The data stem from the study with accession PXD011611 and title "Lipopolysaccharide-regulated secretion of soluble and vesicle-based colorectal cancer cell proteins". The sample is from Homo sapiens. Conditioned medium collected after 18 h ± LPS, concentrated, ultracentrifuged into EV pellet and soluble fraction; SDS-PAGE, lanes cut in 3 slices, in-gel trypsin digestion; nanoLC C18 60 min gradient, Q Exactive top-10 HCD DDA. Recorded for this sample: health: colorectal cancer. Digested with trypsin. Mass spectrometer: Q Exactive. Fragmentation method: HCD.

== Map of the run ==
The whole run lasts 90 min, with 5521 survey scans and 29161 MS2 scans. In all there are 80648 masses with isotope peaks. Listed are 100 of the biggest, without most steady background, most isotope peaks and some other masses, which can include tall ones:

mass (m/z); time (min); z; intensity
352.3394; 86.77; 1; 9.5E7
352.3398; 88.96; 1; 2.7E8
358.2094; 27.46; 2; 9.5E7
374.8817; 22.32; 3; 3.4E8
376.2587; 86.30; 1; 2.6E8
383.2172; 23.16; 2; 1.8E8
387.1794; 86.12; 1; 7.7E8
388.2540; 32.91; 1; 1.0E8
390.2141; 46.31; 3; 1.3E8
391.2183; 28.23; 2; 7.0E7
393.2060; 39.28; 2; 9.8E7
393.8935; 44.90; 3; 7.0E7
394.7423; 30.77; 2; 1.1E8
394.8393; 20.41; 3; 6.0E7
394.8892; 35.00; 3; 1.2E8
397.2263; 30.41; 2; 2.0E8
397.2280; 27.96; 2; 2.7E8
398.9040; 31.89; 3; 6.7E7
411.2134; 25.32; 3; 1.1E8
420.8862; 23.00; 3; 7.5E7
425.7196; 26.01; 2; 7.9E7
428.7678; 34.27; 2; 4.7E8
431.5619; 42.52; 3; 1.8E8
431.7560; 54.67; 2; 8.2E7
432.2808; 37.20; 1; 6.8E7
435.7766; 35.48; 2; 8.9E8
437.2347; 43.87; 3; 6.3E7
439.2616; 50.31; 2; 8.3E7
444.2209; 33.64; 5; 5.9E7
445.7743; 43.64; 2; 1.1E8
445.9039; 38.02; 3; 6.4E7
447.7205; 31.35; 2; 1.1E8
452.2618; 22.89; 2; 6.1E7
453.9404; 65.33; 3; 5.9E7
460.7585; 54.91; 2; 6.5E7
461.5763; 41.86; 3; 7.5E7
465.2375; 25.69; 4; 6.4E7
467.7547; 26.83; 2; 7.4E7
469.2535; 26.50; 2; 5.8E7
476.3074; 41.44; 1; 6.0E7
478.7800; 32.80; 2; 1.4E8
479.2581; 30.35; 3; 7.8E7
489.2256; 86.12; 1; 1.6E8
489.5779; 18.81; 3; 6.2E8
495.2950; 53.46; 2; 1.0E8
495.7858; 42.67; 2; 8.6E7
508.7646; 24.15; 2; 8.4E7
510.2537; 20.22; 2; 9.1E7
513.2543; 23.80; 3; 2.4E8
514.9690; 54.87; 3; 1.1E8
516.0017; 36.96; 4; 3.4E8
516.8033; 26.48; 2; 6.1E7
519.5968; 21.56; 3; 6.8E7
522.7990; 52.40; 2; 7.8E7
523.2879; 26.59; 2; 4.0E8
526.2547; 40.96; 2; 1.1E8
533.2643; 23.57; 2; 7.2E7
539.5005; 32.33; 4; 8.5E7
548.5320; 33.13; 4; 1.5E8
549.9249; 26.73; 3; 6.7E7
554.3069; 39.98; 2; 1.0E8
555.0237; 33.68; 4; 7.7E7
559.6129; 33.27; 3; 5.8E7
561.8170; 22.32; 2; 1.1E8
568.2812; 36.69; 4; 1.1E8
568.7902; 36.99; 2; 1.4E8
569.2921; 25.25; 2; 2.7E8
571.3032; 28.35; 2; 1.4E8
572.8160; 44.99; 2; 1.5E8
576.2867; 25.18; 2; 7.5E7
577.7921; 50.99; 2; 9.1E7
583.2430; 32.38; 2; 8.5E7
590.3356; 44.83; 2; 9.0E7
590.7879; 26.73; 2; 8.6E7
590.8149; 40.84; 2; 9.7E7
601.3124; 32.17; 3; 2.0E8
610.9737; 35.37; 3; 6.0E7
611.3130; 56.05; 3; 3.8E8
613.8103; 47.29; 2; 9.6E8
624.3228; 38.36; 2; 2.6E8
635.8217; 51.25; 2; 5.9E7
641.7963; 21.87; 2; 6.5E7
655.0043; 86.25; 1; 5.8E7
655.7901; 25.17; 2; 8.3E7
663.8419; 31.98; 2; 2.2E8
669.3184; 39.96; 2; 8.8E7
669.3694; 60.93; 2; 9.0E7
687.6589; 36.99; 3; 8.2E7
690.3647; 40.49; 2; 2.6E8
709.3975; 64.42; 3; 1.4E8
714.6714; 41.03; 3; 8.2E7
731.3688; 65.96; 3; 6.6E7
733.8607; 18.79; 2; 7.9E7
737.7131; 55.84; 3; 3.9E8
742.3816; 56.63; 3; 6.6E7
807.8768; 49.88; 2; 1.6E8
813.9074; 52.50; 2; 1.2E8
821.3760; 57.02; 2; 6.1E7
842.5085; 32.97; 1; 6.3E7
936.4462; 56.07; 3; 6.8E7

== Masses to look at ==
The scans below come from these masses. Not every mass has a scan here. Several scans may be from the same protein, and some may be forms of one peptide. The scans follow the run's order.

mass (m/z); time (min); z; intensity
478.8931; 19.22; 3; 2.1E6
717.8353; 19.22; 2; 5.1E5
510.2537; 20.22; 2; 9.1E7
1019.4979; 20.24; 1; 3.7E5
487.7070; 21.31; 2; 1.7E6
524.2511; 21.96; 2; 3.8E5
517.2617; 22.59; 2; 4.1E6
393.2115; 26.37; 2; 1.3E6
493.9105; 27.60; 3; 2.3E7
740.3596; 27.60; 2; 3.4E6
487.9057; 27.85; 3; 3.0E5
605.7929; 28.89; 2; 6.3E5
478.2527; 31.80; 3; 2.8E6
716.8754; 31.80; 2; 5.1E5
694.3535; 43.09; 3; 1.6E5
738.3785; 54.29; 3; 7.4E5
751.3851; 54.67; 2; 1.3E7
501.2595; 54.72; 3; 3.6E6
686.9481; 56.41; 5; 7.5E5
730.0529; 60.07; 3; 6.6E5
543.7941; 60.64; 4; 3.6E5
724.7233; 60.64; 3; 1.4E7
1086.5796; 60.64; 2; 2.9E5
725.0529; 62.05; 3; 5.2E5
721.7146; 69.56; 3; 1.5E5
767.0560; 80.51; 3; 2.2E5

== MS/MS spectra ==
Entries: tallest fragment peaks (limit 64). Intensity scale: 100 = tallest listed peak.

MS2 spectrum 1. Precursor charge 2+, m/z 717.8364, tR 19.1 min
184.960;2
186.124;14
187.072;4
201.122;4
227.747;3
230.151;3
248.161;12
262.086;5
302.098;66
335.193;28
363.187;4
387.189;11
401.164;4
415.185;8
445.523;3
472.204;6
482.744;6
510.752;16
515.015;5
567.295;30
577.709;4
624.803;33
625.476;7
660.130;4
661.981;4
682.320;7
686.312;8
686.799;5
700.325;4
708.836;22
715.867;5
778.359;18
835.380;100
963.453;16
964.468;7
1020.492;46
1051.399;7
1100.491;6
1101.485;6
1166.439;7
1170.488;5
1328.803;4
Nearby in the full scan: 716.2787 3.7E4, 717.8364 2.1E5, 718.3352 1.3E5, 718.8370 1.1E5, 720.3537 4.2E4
Peak labels: 186.124 GK internal | 187.072 b2 | 230.151 y2-H2O | 248.161 y2 | 302.098 b3 | 335.193 y3 | 387.189 a4 | 415.185 b4 | 472.204 b5 | 510.752 y10++ | 567.295 y11++ | 624.803 y12++ | 682.320 y13++ | 708.836 p-H2O++ | 778.359 y7 | 835.380 y8 | 1020.492 y10 | 1100.491 b11 | 1101.485 b11 13C | 1170.488 b12-NH3
Shortlist:
#1 ADDLGKGGNEE(me)STK (possible)
#2 ADDLGKGGNE(me)ESTK (possible)

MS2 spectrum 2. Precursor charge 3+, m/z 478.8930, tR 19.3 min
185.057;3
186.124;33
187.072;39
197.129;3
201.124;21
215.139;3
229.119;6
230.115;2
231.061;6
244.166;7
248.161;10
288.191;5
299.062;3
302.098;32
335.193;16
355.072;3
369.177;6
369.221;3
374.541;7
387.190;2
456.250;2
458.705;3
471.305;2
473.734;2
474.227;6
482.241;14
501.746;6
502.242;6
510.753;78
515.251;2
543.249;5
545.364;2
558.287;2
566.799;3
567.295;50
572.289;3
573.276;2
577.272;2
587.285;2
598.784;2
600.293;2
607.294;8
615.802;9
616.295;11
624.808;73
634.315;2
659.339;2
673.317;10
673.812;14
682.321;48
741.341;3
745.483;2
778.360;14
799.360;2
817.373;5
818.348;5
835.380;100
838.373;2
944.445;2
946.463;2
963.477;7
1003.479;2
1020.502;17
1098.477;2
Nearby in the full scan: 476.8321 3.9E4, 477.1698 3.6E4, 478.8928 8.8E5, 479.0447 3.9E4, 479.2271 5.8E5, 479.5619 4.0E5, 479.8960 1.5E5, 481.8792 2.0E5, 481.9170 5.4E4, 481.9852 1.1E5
Peak labels: 186.124 GK internal | 187.072 b2 | 201.124 DL-CO internal | 229.119 DL internal | 231.061 DD internal | 248.161 y2 | 302.098 b3 | 335.193 y3 | 482.241 y9++ | 501.746 y10-H2O++ | 502.242 y10-NH3++ | 510.753 y10++ | 558.287 y11-H2O++ | 567.295 y11++ | 607.294 y5 | 615.802 y12-H2O++ | 616.295 y12-NH3++ | 624.808 y12++ | 673.317 y13-H2O++ | 673.812 y13-NH3++ | 682.321 y13++ | 778.360 y7 | 817.373 y8-H2O | 818.348 y8-NH3 | 835.380 y8 | 963.477 y9 | 1003.479 y10-NH3 | 1020.502 y10
Shortlist:
#1 ADDLGKGGNE(me)ESTK (possible)
#2 ADDLGKGGNEE(me)STK (possible)

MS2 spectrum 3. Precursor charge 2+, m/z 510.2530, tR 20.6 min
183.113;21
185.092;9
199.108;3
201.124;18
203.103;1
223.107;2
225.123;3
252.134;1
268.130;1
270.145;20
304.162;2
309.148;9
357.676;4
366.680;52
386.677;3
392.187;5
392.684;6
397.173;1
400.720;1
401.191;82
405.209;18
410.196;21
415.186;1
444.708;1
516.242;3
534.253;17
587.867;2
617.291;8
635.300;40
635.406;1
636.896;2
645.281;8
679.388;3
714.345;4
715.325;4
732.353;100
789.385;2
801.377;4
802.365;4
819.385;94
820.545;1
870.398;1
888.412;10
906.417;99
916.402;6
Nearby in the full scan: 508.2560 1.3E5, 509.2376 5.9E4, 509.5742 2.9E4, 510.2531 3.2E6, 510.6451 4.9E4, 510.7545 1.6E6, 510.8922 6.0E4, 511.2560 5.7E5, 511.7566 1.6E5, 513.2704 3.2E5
Peak labels: 183.113 b2-H2O | 185.092 SP internal | 199.108 PT internal | 201.124 b2 | 270.145 b3-H2O | 304.162 y2 | 309.148 y5-H2O++ | 357.676 y6-H2O++ | 366.680 y6++ | 401.191 y7-H2O++ | 405.209 y3 | 410.196 y7++ | 415.186 SPTE internal | 444.708 y8-H2O++ | 516.242 y4-H2O | 534.253 y4 | 617.291 y5-H2O | 635.300 y5 | 714.345 y6-H2O | 715.325 y6-NH3 | 732.353 y6 | 801.377 y7-H2O | 802.365 y7-NH3 | 819.385 y7 | 888.412 y8-H2O | 906.417 y8
Shortlist:
#1 ISSPTETER (confident)

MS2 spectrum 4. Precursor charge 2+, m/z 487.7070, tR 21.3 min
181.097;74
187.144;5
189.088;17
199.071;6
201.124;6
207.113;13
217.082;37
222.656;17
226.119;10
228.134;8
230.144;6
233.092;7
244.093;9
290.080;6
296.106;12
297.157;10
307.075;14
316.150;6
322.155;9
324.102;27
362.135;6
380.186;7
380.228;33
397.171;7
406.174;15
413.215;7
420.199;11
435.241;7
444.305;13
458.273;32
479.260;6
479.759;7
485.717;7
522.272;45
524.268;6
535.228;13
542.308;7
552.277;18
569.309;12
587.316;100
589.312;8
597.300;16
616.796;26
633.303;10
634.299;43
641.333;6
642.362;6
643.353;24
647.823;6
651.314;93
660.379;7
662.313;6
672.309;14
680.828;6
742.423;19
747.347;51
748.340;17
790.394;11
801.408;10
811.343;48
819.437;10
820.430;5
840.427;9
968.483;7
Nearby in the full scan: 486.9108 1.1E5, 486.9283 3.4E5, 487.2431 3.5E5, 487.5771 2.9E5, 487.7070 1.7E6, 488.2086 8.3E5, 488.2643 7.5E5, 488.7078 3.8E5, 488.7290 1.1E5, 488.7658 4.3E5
Peak labels: 296.106 a2 | 322.155 y2 | 324.102 b2 | 397.171 y6-H2O++ | 406.174 y6++ | 435.241 y3 | 458.273 y4-CH4SO | 522.272 y4 | 587.316 y5-CH4SO | 633.303 y5-H2O | 651.314 y5 | 747.347 y6-CH4SO | 811.343 y6
Shortlist:
#1 YC(cam)ESIM(ox)R (confident)

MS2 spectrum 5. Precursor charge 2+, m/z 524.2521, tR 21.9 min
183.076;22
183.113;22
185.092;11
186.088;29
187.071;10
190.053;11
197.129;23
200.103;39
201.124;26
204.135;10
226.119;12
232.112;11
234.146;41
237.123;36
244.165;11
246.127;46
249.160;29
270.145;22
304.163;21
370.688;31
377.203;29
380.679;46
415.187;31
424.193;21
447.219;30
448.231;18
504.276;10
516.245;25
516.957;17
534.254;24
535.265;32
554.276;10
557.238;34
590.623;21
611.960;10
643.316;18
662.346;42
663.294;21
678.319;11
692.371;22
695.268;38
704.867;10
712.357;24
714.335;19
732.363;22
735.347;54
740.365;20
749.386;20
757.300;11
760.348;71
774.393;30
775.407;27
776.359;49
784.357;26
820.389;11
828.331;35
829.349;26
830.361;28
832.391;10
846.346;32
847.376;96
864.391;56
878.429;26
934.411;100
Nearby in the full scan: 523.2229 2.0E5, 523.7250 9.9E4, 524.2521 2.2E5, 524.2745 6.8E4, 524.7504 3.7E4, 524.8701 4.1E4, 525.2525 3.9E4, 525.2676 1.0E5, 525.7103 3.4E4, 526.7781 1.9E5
Compared with scan 3, the neutral mass is about 28.00 Da heavier. Shared peaks include scan 3's b2, y2 and y4. Shifted by that mass, divided by the ion's charge: that scan's y5 to 663.294, y6 to 760.348, y6++ to 380.679, y7 to 847.376, y7++ to 424.193.
Peak labels: 183.113 b2-H2O | 201.124 b2 | 270.145 b3-H2O | 304.163 y2 | 380.679 y6++ | 415.187 y7-H2O++ | 424.193 y7++ | 516.245 y4-H2O | 534.254 y4 | 663.294 y5 | 760.348 y6 | 830.361 y7-NH3 | 847.376 y7 | 934.411 y8
Shortlist:
#1 ISSPT(fo)ETER (probable)

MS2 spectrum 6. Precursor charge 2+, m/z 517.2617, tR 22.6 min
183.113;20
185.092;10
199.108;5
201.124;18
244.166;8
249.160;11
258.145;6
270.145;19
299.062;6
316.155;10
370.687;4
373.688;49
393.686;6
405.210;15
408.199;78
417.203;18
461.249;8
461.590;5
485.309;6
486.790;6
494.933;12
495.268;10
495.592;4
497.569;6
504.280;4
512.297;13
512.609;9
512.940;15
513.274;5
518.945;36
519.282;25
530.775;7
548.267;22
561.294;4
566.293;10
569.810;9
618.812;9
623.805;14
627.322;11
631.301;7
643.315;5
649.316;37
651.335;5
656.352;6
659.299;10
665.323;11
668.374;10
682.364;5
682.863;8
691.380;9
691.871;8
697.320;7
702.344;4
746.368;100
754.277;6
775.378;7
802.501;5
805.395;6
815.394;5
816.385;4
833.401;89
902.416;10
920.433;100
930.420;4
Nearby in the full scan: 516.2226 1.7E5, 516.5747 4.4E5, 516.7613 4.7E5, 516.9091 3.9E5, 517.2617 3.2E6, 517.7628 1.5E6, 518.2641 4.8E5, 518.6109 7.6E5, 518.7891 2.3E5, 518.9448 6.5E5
Compared with scan 3, the neutral mass is about 14.02 Da heavier. Recurring here: that scan's b2 and y3. Moved by the same mass, divided by the ion's charge: scan 3's y4 to 548.267, y5 to 649.316, y6 to 746.368, y6++ to 373.688, y7 to 833.401.
Peak labels: 183.113 b2-H2O | 185.092 SP internal | 199.108 PT internal | 201.124 b2 | 270.145 b3-H2O | 316.155 y5-H2O++ | 373.688 y6++ | 405.210 y3 | 408.199 y7-H2O++ | 417.203 y7++ | 548.267 y4 | 631.301 y5-H2O | 649.316 y5 | 746.368 y6 | 815.394 y7-H2O | 833.401 y7 | 902.416 y8-H2O | 920.433 y8
Shortlist:
#1 ISSPTE(me)TER (probable)

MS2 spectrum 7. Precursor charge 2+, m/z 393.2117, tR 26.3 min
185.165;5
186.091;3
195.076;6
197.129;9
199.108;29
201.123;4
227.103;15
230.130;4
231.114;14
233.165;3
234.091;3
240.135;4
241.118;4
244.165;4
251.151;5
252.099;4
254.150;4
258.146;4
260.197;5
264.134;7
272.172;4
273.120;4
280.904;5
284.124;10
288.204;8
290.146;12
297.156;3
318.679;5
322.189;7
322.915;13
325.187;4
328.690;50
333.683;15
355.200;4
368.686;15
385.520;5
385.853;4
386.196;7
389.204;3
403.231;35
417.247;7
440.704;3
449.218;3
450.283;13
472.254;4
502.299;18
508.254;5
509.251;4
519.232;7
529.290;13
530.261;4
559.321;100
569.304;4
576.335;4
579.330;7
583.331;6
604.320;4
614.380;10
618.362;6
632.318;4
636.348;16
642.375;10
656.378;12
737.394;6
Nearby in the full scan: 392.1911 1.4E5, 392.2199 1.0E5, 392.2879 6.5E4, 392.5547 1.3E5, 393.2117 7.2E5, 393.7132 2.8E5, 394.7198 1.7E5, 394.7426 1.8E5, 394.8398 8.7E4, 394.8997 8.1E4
Peak labels: none made
Shortlist: not identified

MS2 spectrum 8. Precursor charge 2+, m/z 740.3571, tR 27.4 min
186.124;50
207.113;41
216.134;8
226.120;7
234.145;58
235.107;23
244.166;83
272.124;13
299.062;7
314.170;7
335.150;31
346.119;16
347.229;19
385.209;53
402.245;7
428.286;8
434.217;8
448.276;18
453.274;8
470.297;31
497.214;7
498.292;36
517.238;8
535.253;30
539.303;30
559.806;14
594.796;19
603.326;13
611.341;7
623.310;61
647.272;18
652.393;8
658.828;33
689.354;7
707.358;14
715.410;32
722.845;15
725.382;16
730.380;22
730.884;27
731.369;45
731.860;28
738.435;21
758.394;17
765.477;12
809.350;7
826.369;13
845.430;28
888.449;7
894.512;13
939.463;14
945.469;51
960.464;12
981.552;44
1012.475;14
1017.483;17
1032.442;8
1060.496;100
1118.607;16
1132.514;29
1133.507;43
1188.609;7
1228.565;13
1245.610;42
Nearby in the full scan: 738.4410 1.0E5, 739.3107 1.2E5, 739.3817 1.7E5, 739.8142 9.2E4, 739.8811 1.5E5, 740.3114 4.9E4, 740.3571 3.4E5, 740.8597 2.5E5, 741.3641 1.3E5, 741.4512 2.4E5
Peak labels: 186.124 GK internal | 207.113 a2 | 216.134 y2-H2O | 234.145 y2 | 235.107 b2 | 347.229 y3 | 448.276 y4 | 517.238 b5-H2O | 535.253 b5 | 594.796 y10++ | 611.341 y5 | 623.310 y11++ | 658.828 y12++ | 725.382 y6 | 888.449 y7 | 945.469 y8 | 1032.442 b9 | 1060.496 y9 | 1228.565 b11-H2O | 1245.610 y11
Shortlist:
#1 YAGKDGYNYTLSK (confident)

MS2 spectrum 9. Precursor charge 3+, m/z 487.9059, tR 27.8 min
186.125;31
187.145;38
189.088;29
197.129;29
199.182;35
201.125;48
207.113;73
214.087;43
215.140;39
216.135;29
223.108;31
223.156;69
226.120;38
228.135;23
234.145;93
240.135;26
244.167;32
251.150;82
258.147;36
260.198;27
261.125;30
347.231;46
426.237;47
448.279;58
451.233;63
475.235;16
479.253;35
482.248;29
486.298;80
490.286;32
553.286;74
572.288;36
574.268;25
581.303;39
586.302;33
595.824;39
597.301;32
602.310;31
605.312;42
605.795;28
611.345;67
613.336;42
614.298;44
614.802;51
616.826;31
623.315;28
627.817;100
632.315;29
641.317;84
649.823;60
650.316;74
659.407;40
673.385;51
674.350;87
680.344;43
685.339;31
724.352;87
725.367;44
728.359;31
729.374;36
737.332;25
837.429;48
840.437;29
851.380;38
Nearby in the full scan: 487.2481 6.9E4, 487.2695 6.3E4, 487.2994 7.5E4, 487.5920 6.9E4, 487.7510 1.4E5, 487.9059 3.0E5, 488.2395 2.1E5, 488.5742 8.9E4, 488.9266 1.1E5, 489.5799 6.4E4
Relative to scan 8, this peptide measures about 18.00 Da lighter. Shared peaks include that scan's y2, y3, y4 and y5. Moved by the same mass, divided by the ion's charge: that scan's y11++ to 614.298, y12++ to 649.823.
Peak labels: 207.113 a2 | 216.135 y2-H2O | 234.145 y2 | 347.231 y3 | 448.279 y4 | 574.268 b6 | 605.312 y11-H2O++ | 605.795 y11-NH3++ | 611.345 y5 | 614.298 y11++ | 614.802 y11++ 13C | 641.317 y12-NH3++ | 649.823 y12++ | 737.332 b7 | 851.380 b8
Shortlist:
#1 YAGKD(-h2o)GYNYTLSK (likely)

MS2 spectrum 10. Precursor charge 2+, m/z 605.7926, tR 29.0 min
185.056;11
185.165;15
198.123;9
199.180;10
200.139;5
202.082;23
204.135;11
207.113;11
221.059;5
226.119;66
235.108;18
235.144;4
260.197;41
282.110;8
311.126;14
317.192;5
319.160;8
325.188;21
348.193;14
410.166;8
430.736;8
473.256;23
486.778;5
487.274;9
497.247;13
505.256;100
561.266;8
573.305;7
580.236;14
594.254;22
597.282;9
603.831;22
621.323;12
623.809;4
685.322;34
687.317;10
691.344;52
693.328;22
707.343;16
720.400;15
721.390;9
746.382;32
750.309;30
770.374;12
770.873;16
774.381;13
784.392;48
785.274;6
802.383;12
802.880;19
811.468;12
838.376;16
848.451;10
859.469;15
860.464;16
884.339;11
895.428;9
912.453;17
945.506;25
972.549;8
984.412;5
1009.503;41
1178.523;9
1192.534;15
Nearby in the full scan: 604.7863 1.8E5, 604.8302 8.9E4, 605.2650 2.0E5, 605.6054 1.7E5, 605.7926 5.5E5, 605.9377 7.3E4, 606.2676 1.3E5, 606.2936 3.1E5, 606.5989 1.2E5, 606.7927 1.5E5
Peak labels: 185.056 b2-NH3 | 202.082 b2 | 260.197 y2 | 282.110 b3-NH3 | 325.188 PQV internal | 410.166 b4-NH3 | 473.256 y8-CH4SO++ | 505.256 y8++ | 597.282 p-NH3++ | 621.323 y5-CH4SO | 685.322 y5 | 750.309 PQVYM(ox)D internal | 784.392 y6 | 848.451 y7-CH4SO | 895.428 y7-NH3 | 912.453 y7 | 945.506 y8-CH4SO | 1009.503 y8
Shortlist:
#1 SNPQVYM(ox)DIK (confident)

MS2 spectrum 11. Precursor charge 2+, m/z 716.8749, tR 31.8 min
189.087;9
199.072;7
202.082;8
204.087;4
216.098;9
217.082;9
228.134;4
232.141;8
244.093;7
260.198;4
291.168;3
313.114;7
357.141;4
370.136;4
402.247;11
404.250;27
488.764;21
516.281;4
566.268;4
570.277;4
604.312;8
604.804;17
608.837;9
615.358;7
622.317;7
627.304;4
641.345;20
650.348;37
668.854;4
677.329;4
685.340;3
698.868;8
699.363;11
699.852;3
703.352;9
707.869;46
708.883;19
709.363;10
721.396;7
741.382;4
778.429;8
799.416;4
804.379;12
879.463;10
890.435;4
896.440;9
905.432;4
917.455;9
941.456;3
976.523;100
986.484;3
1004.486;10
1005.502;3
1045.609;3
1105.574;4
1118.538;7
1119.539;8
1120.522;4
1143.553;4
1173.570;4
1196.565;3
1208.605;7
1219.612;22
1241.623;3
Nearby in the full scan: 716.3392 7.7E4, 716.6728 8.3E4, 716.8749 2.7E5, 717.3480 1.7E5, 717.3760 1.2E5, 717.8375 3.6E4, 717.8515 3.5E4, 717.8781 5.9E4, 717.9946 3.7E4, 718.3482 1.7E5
Peak labels: 189.087 a2 | 199.072 b2-H2O | 217.082 b2 | 260.198 y2 | 313.114 b3-H2O | 370.136 b4-H2O | 404.250 y4 | 566.268 b6-H2O | 604.312 y5-H2O | 608.837 y11++ | 622.317 y5 | 707.869 p-H2O++ | 721.396 y6 | 1045.609 y9 | 1173.570 b11
Shortlist:
#1 ESNGPVKVW(diox)GSIK (probable)

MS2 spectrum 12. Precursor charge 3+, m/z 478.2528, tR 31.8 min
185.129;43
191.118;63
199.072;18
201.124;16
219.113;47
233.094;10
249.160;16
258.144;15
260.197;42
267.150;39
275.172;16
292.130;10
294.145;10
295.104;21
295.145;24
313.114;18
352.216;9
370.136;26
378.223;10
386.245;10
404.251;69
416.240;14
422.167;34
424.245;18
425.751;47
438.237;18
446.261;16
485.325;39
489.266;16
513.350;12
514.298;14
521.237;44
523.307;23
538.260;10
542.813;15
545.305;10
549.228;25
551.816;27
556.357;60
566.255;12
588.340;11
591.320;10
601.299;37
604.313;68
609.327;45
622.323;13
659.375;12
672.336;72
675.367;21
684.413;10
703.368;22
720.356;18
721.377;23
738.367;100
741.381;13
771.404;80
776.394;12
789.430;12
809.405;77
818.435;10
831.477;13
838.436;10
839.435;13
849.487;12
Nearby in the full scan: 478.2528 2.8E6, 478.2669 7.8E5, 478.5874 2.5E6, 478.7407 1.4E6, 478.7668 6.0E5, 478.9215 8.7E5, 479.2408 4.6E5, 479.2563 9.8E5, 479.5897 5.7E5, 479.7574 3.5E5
The same neutral mass as scan 11, in a different charge state and at about the same time. Shared peaks include that scan's y2, y4 and y5.
Peak labels: 199.072 b2-H2O | 258.144 GSI internal | 260.197 y2 | 313.114 b3-H2O | 370.136 b4-H2O | 386.245 y4-H2O | 404.251 y4 | 416.240 y7-H2O++ | 514.298 y9-H2O++ | 523.307 y9++ | 542.813 y10-H2O++ | 551.816 y10++ | 566.255 b6-H2O | 604.313 y5-H2O | 622.323 y5 | 831.477 y7-H2O | 849.487 y7
Shortlist:
#1 ESNGPVKVW(diox)GSIK (probable)

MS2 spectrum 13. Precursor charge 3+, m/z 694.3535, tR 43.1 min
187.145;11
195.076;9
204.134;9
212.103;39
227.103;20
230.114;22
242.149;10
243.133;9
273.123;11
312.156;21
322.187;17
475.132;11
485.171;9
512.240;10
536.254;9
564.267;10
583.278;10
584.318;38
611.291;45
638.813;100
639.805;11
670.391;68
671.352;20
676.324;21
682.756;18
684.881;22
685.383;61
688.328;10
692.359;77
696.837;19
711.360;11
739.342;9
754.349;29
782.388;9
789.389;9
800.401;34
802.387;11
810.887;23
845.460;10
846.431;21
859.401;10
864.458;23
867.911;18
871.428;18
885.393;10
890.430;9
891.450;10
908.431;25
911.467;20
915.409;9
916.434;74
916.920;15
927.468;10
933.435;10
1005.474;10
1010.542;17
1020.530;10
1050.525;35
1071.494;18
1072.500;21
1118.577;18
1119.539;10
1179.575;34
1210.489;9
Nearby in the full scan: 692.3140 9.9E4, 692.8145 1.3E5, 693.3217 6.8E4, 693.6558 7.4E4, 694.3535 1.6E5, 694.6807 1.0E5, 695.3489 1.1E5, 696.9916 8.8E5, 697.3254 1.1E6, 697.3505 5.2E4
Peak labels: 204.134 y2 | 536.254 y10++ | 564.267 y6 | 692.359 y7 | 711.360 b6 | 782.388 y15-NH3++ | 890.430 y9-H2O | 908.431 y9 | 911.467 b8 | 1010.542 b9 | 1071.494 y10 | 1072.500 y10 13C
Shortlist:
#1 (ac)-AC(cam)ARPLISVYSEKGESSGK (likely)

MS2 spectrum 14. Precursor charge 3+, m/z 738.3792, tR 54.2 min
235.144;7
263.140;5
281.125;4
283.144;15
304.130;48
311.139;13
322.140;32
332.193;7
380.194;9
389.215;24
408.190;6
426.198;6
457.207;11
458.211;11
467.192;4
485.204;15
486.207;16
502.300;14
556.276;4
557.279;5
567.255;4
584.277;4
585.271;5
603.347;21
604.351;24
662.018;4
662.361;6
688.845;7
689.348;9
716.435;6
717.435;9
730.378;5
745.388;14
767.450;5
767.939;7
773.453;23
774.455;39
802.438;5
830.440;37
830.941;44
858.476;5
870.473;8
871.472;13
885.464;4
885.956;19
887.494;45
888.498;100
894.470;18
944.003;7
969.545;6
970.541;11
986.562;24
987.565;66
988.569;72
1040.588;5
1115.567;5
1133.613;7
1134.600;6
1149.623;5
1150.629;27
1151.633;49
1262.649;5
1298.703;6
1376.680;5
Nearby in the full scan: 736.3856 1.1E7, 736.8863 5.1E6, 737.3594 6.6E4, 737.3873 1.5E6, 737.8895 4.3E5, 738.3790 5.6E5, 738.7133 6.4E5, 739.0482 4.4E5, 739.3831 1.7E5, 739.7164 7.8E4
Peak labels: 408.190 b5-H2O | 426.198 b5 | 688.845 y12++ | 689.348 y12++ 13C | 730.378 y7 | 745.388 y13++ | 830.440 y15++ | 830.941 y15++ 13C | 858.476 y8 | 885.464 y16-H2O++ | 885.956 y16-NH3++ | 894.470 y16++ | 944.003 y17++ | 1115.567 y10 | 1262.649 y11 | 1376.680 y12
Shortlist:
#1 GDGPVQGIINFEQKESNGPVK (probable)

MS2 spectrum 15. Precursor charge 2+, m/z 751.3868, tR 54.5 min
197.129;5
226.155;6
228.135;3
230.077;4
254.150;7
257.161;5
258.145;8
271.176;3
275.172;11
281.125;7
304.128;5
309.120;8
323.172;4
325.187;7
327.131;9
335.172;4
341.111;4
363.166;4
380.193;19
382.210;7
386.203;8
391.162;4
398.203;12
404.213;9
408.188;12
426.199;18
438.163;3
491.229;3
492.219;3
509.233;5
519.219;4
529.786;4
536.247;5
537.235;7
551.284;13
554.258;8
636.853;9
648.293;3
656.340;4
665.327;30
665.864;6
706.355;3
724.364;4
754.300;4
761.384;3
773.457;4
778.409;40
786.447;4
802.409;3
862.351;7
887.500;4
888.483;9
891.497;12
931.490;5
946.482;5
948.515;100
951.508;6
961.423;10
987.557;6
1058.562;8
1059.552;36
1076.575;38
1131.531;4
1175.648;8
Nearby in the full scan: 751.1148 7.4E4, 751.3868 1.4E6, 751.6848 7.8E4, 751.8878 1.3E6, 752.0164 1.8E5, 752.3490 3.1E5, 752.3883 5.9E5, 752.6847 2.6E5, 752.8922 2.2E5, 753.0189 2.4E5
Relative to scan 14, the neutral mass is about 711.36 Da lighter. Shared peaks include that scan's b5. Shifted by that mass: that scan's y10 to 404.213 (y3 here), y11 to 551.284 (y4 here), y12 to 665.327 (y5 here).
Peak labels: 197.129 PV internal | 228.135 VQ internal | 230.077 b3 | 254.150 GPV internal | 257.161 y2-H2O | 258.145 y2-NH3 | 275.172 y2 | 309.120 b4-H2O | 325.187 PVQ internal | 327.131 b4 | 382.210 GPVQ internal | 386.203 y3-H2O | 391.162 NFE internal | 398.203 a5 | 404.213 y3 | 408.188 b5-H2O | 426.199 b5 | 519.219 NFEQ internal | 529.786 y9-H2O++ | 536.247 b6-H2O | 537.235 b6-NH3 | 551.284 y4 | 554.258 b6 | 636.853 y11++ | 665.327 y5 | 706.355 b8-H2O | 724.364 b8 | 761.384 y6-NH3 | 778.409 y6 | 891.497 y7 | 931.490 y8-NH3 | 948.515 y8 | 1058.562 y9-H2O | 1059.552 y9-NH3 | 1076.575 y9 | 1175.648 y10
Shortlist:
#1 GDGPVQGIINFEQK (confident)

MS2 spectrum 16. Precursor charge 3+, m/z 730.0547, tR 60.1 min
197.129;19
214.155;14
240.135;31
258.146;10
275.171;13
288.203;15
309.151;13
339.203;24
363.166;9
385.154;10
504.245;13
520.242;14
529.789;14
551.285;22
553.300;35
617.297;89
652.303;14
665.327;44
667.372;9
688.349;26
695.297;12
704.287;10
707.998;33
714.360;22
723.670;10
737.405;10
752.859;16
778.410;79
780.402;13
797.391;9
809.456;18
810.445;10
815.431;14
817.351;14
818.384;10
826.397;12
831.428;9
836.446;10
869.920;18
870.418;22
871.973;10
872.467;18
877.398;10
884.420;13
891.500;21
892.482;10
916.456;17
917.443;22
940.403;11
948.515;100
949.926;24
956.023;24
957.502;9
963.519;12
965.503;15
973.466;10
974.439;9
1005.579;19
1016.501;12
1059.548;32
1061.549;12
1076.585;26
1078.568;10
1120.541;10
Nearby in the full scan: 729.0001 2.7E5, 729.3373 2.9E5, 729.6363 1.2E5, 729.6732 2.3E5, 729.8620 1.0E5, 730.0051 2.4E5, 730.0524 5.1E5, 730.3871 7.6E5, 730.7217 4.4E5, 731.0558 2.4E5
Peak labels: none made
Shortlist: no reliable match

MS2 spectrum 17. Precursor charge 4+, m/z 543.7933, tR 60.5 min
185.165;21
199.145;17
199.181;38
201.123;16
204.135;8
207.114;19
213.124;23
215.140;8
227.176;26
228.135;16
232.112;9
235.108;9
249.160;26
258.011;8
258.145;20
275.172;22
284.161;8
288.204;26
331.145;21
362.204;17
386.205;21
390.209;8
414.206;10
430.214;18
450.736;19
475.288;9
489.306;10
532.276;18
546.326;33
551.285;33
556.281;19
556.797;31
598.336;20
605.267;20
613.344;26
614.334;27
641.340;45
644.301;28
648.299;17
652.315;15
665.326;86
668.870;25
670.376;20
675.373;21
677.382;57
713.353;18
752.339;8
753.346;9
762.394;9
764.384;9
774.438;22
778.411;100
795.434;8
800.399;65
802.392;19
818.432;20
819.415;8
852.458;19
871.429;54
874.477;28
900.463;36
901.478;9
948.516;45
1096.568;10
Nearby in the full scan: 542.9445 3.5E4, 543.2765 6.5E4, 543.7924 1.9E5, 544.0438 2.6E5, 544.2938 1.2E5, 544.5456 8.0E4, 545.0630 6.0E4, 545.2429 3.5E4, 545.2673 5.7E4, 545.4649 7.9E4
Relative to scan 15, the neutral mass is about 670.39 Da heavier. Recurring here: that scan's y2, y4, y5, y6 and y8. Moved by the same mass: that scan's b3 to 900.463 (b9 here).
Peak labels: 258.145 y2-NH3 | 275.172 y2 | 331.145 b3 | 386.205 y3-H2O | 430.214 b4 | 450.736 b9++ | 551.285 y4 | 641.340 b13++ | 648.299 y5-NH3 | 665.326 y5 | 778.411 y6 | 874.477 y7-NH3 | 900.463 b9 | 948.516 y8
Shortlist:
#1 AVC(cam)VLKGDGPVQGIINFEQK (confident)

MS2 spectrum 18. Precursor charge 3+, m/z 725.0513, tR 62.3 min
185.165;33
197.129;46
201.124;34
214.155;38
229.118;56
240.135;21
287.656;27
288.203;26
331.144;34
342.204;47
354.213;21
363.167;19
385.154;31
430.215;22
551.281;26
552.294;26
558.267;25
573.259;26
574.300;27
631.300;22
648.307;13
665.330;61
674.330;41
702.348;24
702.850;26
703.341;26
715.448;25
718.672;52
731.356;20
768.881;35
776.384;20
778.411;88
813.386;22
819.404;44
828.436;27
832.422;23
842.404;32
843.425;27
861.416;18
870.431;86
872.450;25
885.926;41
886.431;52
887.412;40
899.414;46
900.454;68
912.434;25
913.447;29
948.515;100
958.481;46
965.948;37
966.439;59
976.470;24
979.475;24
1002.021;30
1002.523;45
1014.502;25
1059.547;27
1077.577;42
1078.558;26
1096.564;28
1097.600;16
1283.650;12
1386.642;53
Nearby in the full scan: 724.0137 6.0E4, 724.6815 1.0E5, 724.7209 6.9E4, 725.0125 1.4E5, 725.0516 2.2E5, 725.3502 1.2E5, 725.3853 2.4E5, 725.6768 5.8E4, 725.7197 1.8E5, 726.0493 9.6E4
Compared with scan 17, this peptide measures about 0.99 Da heavier. Recurring here: that scan's b3, b4, b9, y4, y5, y6 and y8.
Peak labels: 331.144 b3 | 430.215 b4 | 551.281 y4 | 648.307 y5-NH3 | 665.330 y5 | 778.411 y6 | 843.425 b8 | 900.454 b9 | 948.515 y8 | 1002.021 y18++ | 1002.523 y18++ 13C | 1059.547 y9-H2O | 1077.577 y9 | 1078.558 b11-H2O | 1096.564 b11
Shortlist:
#1 AVC(cam)VLKGDGPVQ(deam)GIINFEQK (probable)
#2 AVC(cam)VLKGDGPVQGIINFEQK selected as M+1 (unlikely)

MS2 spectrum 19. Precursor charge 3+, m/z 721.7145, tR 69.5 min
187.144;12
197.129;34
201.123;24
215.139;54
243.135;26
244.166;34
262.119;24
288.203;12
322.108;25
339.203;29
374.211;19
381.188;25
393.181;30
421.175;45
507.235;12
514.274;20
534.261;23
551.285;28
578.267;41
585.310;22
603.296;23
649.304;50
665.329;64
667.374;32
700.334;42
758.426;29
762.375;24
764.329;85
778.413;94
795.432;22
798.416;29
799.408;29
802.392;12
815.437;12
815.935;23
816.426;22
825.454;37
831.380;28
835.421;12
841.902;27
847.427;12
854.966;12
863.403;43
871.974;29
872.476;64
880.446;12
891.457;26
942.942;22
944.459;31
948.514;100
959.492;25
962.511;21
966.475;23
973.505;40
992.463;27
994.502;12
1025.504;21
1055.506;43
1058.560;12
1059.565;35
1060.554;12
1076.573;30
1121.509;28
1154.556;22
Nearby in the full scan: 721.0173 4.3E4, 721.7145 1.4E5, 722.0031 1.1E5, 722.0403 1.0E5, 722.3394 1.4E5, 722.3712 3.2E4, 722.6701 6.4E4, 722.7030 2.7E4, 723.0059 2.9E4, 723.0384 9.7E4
Peak labels: 322.108 b3 | 393.181 a4 | 421.175 b4 | 534.261 b5 | 551.285 y4 | 665.329 y5 | 778.413 y6 | 798.416 b16-NH3++ | 815.437 y15++ | 815.935 y15++ 13C | 871.974 y16++ | 948.514 y8 | 1058.560 y9-H2O | 1076.573 y9
Shortlist:
#1 AVC(triox)VLKGDGPVQGIINFEQK (possible)

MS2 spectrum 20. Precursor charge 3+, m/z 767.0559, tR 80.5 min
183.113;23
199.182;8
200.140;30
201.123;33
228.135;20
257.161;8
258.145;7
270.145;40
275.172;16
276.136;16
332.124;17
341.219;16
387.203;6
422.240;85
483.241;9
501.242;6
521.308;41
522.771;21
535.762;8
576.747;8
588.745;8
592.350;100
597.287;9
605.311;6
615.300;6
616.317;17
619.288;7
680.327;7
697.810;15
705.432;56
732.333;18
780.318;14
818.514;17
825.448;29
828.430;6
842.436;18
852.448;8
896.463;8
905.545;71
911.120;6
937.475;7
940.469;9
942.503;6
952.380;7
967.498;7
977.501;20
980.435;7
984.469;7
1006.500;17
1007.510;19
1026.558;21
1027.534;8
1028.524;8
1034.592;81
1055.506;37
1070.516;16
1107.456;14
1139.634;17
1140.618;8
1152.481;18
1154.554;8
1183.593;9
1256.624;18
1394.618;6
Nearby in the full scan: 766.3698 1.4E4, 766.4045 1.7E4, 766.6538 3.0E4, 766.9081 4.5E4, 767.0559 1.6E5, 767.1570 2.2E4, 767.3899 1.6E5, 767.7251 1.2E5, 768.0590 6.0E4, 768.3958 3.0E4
Peak labels: 183.113 b2-H2O | 201.123 b2 | 257.161 y2-H2O | 258.145 y2-NH3 | 270.145 b3-H2O | 275.172 y2 | 276.136 FQ internal | 422.240 y3 | 501.242 b9++ | 521.308 y4 | 576.747 b10++ | 592.350 y5 | 597.287 b6-H2O | 615.300 b6 | 697.810 b12++ | 705.432 y6 | 818.514 y7 | 905.545 y8 | 984.469 b9-NH3 | 1006.500 y17++ | 1034.592 y9 | 1152.481 b10 | 1394.618 b12
Shortlist:
#1 ISSPTETERC(triox)IESLIAVFQK (probable)

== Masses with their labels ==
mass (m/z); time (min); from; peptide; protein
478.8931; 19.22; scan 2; ADDLGKGGNE(me)ESTK (site uncertain); SOD1
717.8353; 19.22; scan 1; ADDLGKGGNEE(me)STK (site uncertain); SOD1
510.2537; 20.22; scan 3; ISSPTETER; S100A11
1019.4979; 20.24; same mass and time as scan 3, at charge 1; ISSPTETER; S100A11
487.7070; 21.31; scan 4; YC(cam)ESIM(ox)R; ANG
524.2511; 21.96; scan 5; ISSPT(fo)ETER; S100A11
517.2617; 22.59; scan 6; ISSPTE(me)TER; S100A11
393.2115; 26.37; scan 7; unknown; -
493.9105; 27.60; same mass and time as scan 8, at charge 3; YAGKDGYNYTLSK; S100A11
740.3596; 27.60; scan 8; YAGKDGYNYTLSK; S100A11
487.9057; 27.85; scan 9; YAGKD(-h2o)GYNYTLSK (uncertain); S100A11, if the peptide is right
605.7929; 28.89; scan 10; SNPQVYM(ox)DIK; PPIE
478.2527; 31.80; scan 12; ESNGPVKVW(diox)GSIK; SOD1
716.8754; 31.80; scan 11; ESNGPVKVW(diox)GSIK; SOD1
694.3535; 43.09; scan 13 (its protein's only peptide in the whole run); (ac)-AC(cam)ARPLISVYSEKGESSGK (uncertain); RPL4, if the peptide is right (rests on one peptide)
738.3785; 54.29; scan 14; GDGPVQGIINFEQKESNGPVK; SOD1
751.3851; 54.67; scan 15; GDGPVQGIINFEQK; SOD1
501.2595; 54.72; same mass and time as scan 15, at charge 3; GDGPVQGIINFEQK; SOD1
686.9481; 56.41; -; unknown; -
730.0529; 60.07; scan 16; unknown; -
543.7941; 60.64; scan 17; AVC(cam)VLKGDGPVQGIINFEQK; SOD1
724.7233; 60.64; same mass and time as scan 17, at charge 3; AVC(cam)VLKGDGPVQGIINFEQK; SOD1
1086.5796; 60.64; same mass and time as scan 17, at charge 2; AVC(cam)VLKGDGPVQGIINFEQK; SOD1
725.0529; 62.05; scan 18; AVC(cam)VLKGDGPVQ(deam)GIINFEQK; SOD1
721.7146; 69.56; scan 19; AVC(triox)VLKGDGPVQGIINFEQK (only a guess); SOD1, if the peptide is right
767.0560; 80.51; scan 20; ISSPTETERC(triox)IESLIAVFQK; S100A11

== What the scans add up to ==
- Scans 1, 2, 11, 12, 14, 15, 17 and 18: 5 peptides of Superoxide dismutase [Cu-Zn] (SOD1, P00441). These scans cover residues 5-37 and 124-137 of its 154 residues. Scan 19 may belong here too.
- Scans 3, 5, 6, 8 and 20: 3 peptides of Protein S100-A11 (S100A11, P31949). These scans cover residues 4-36 of its 105 residues. Scan 9 may belong here too.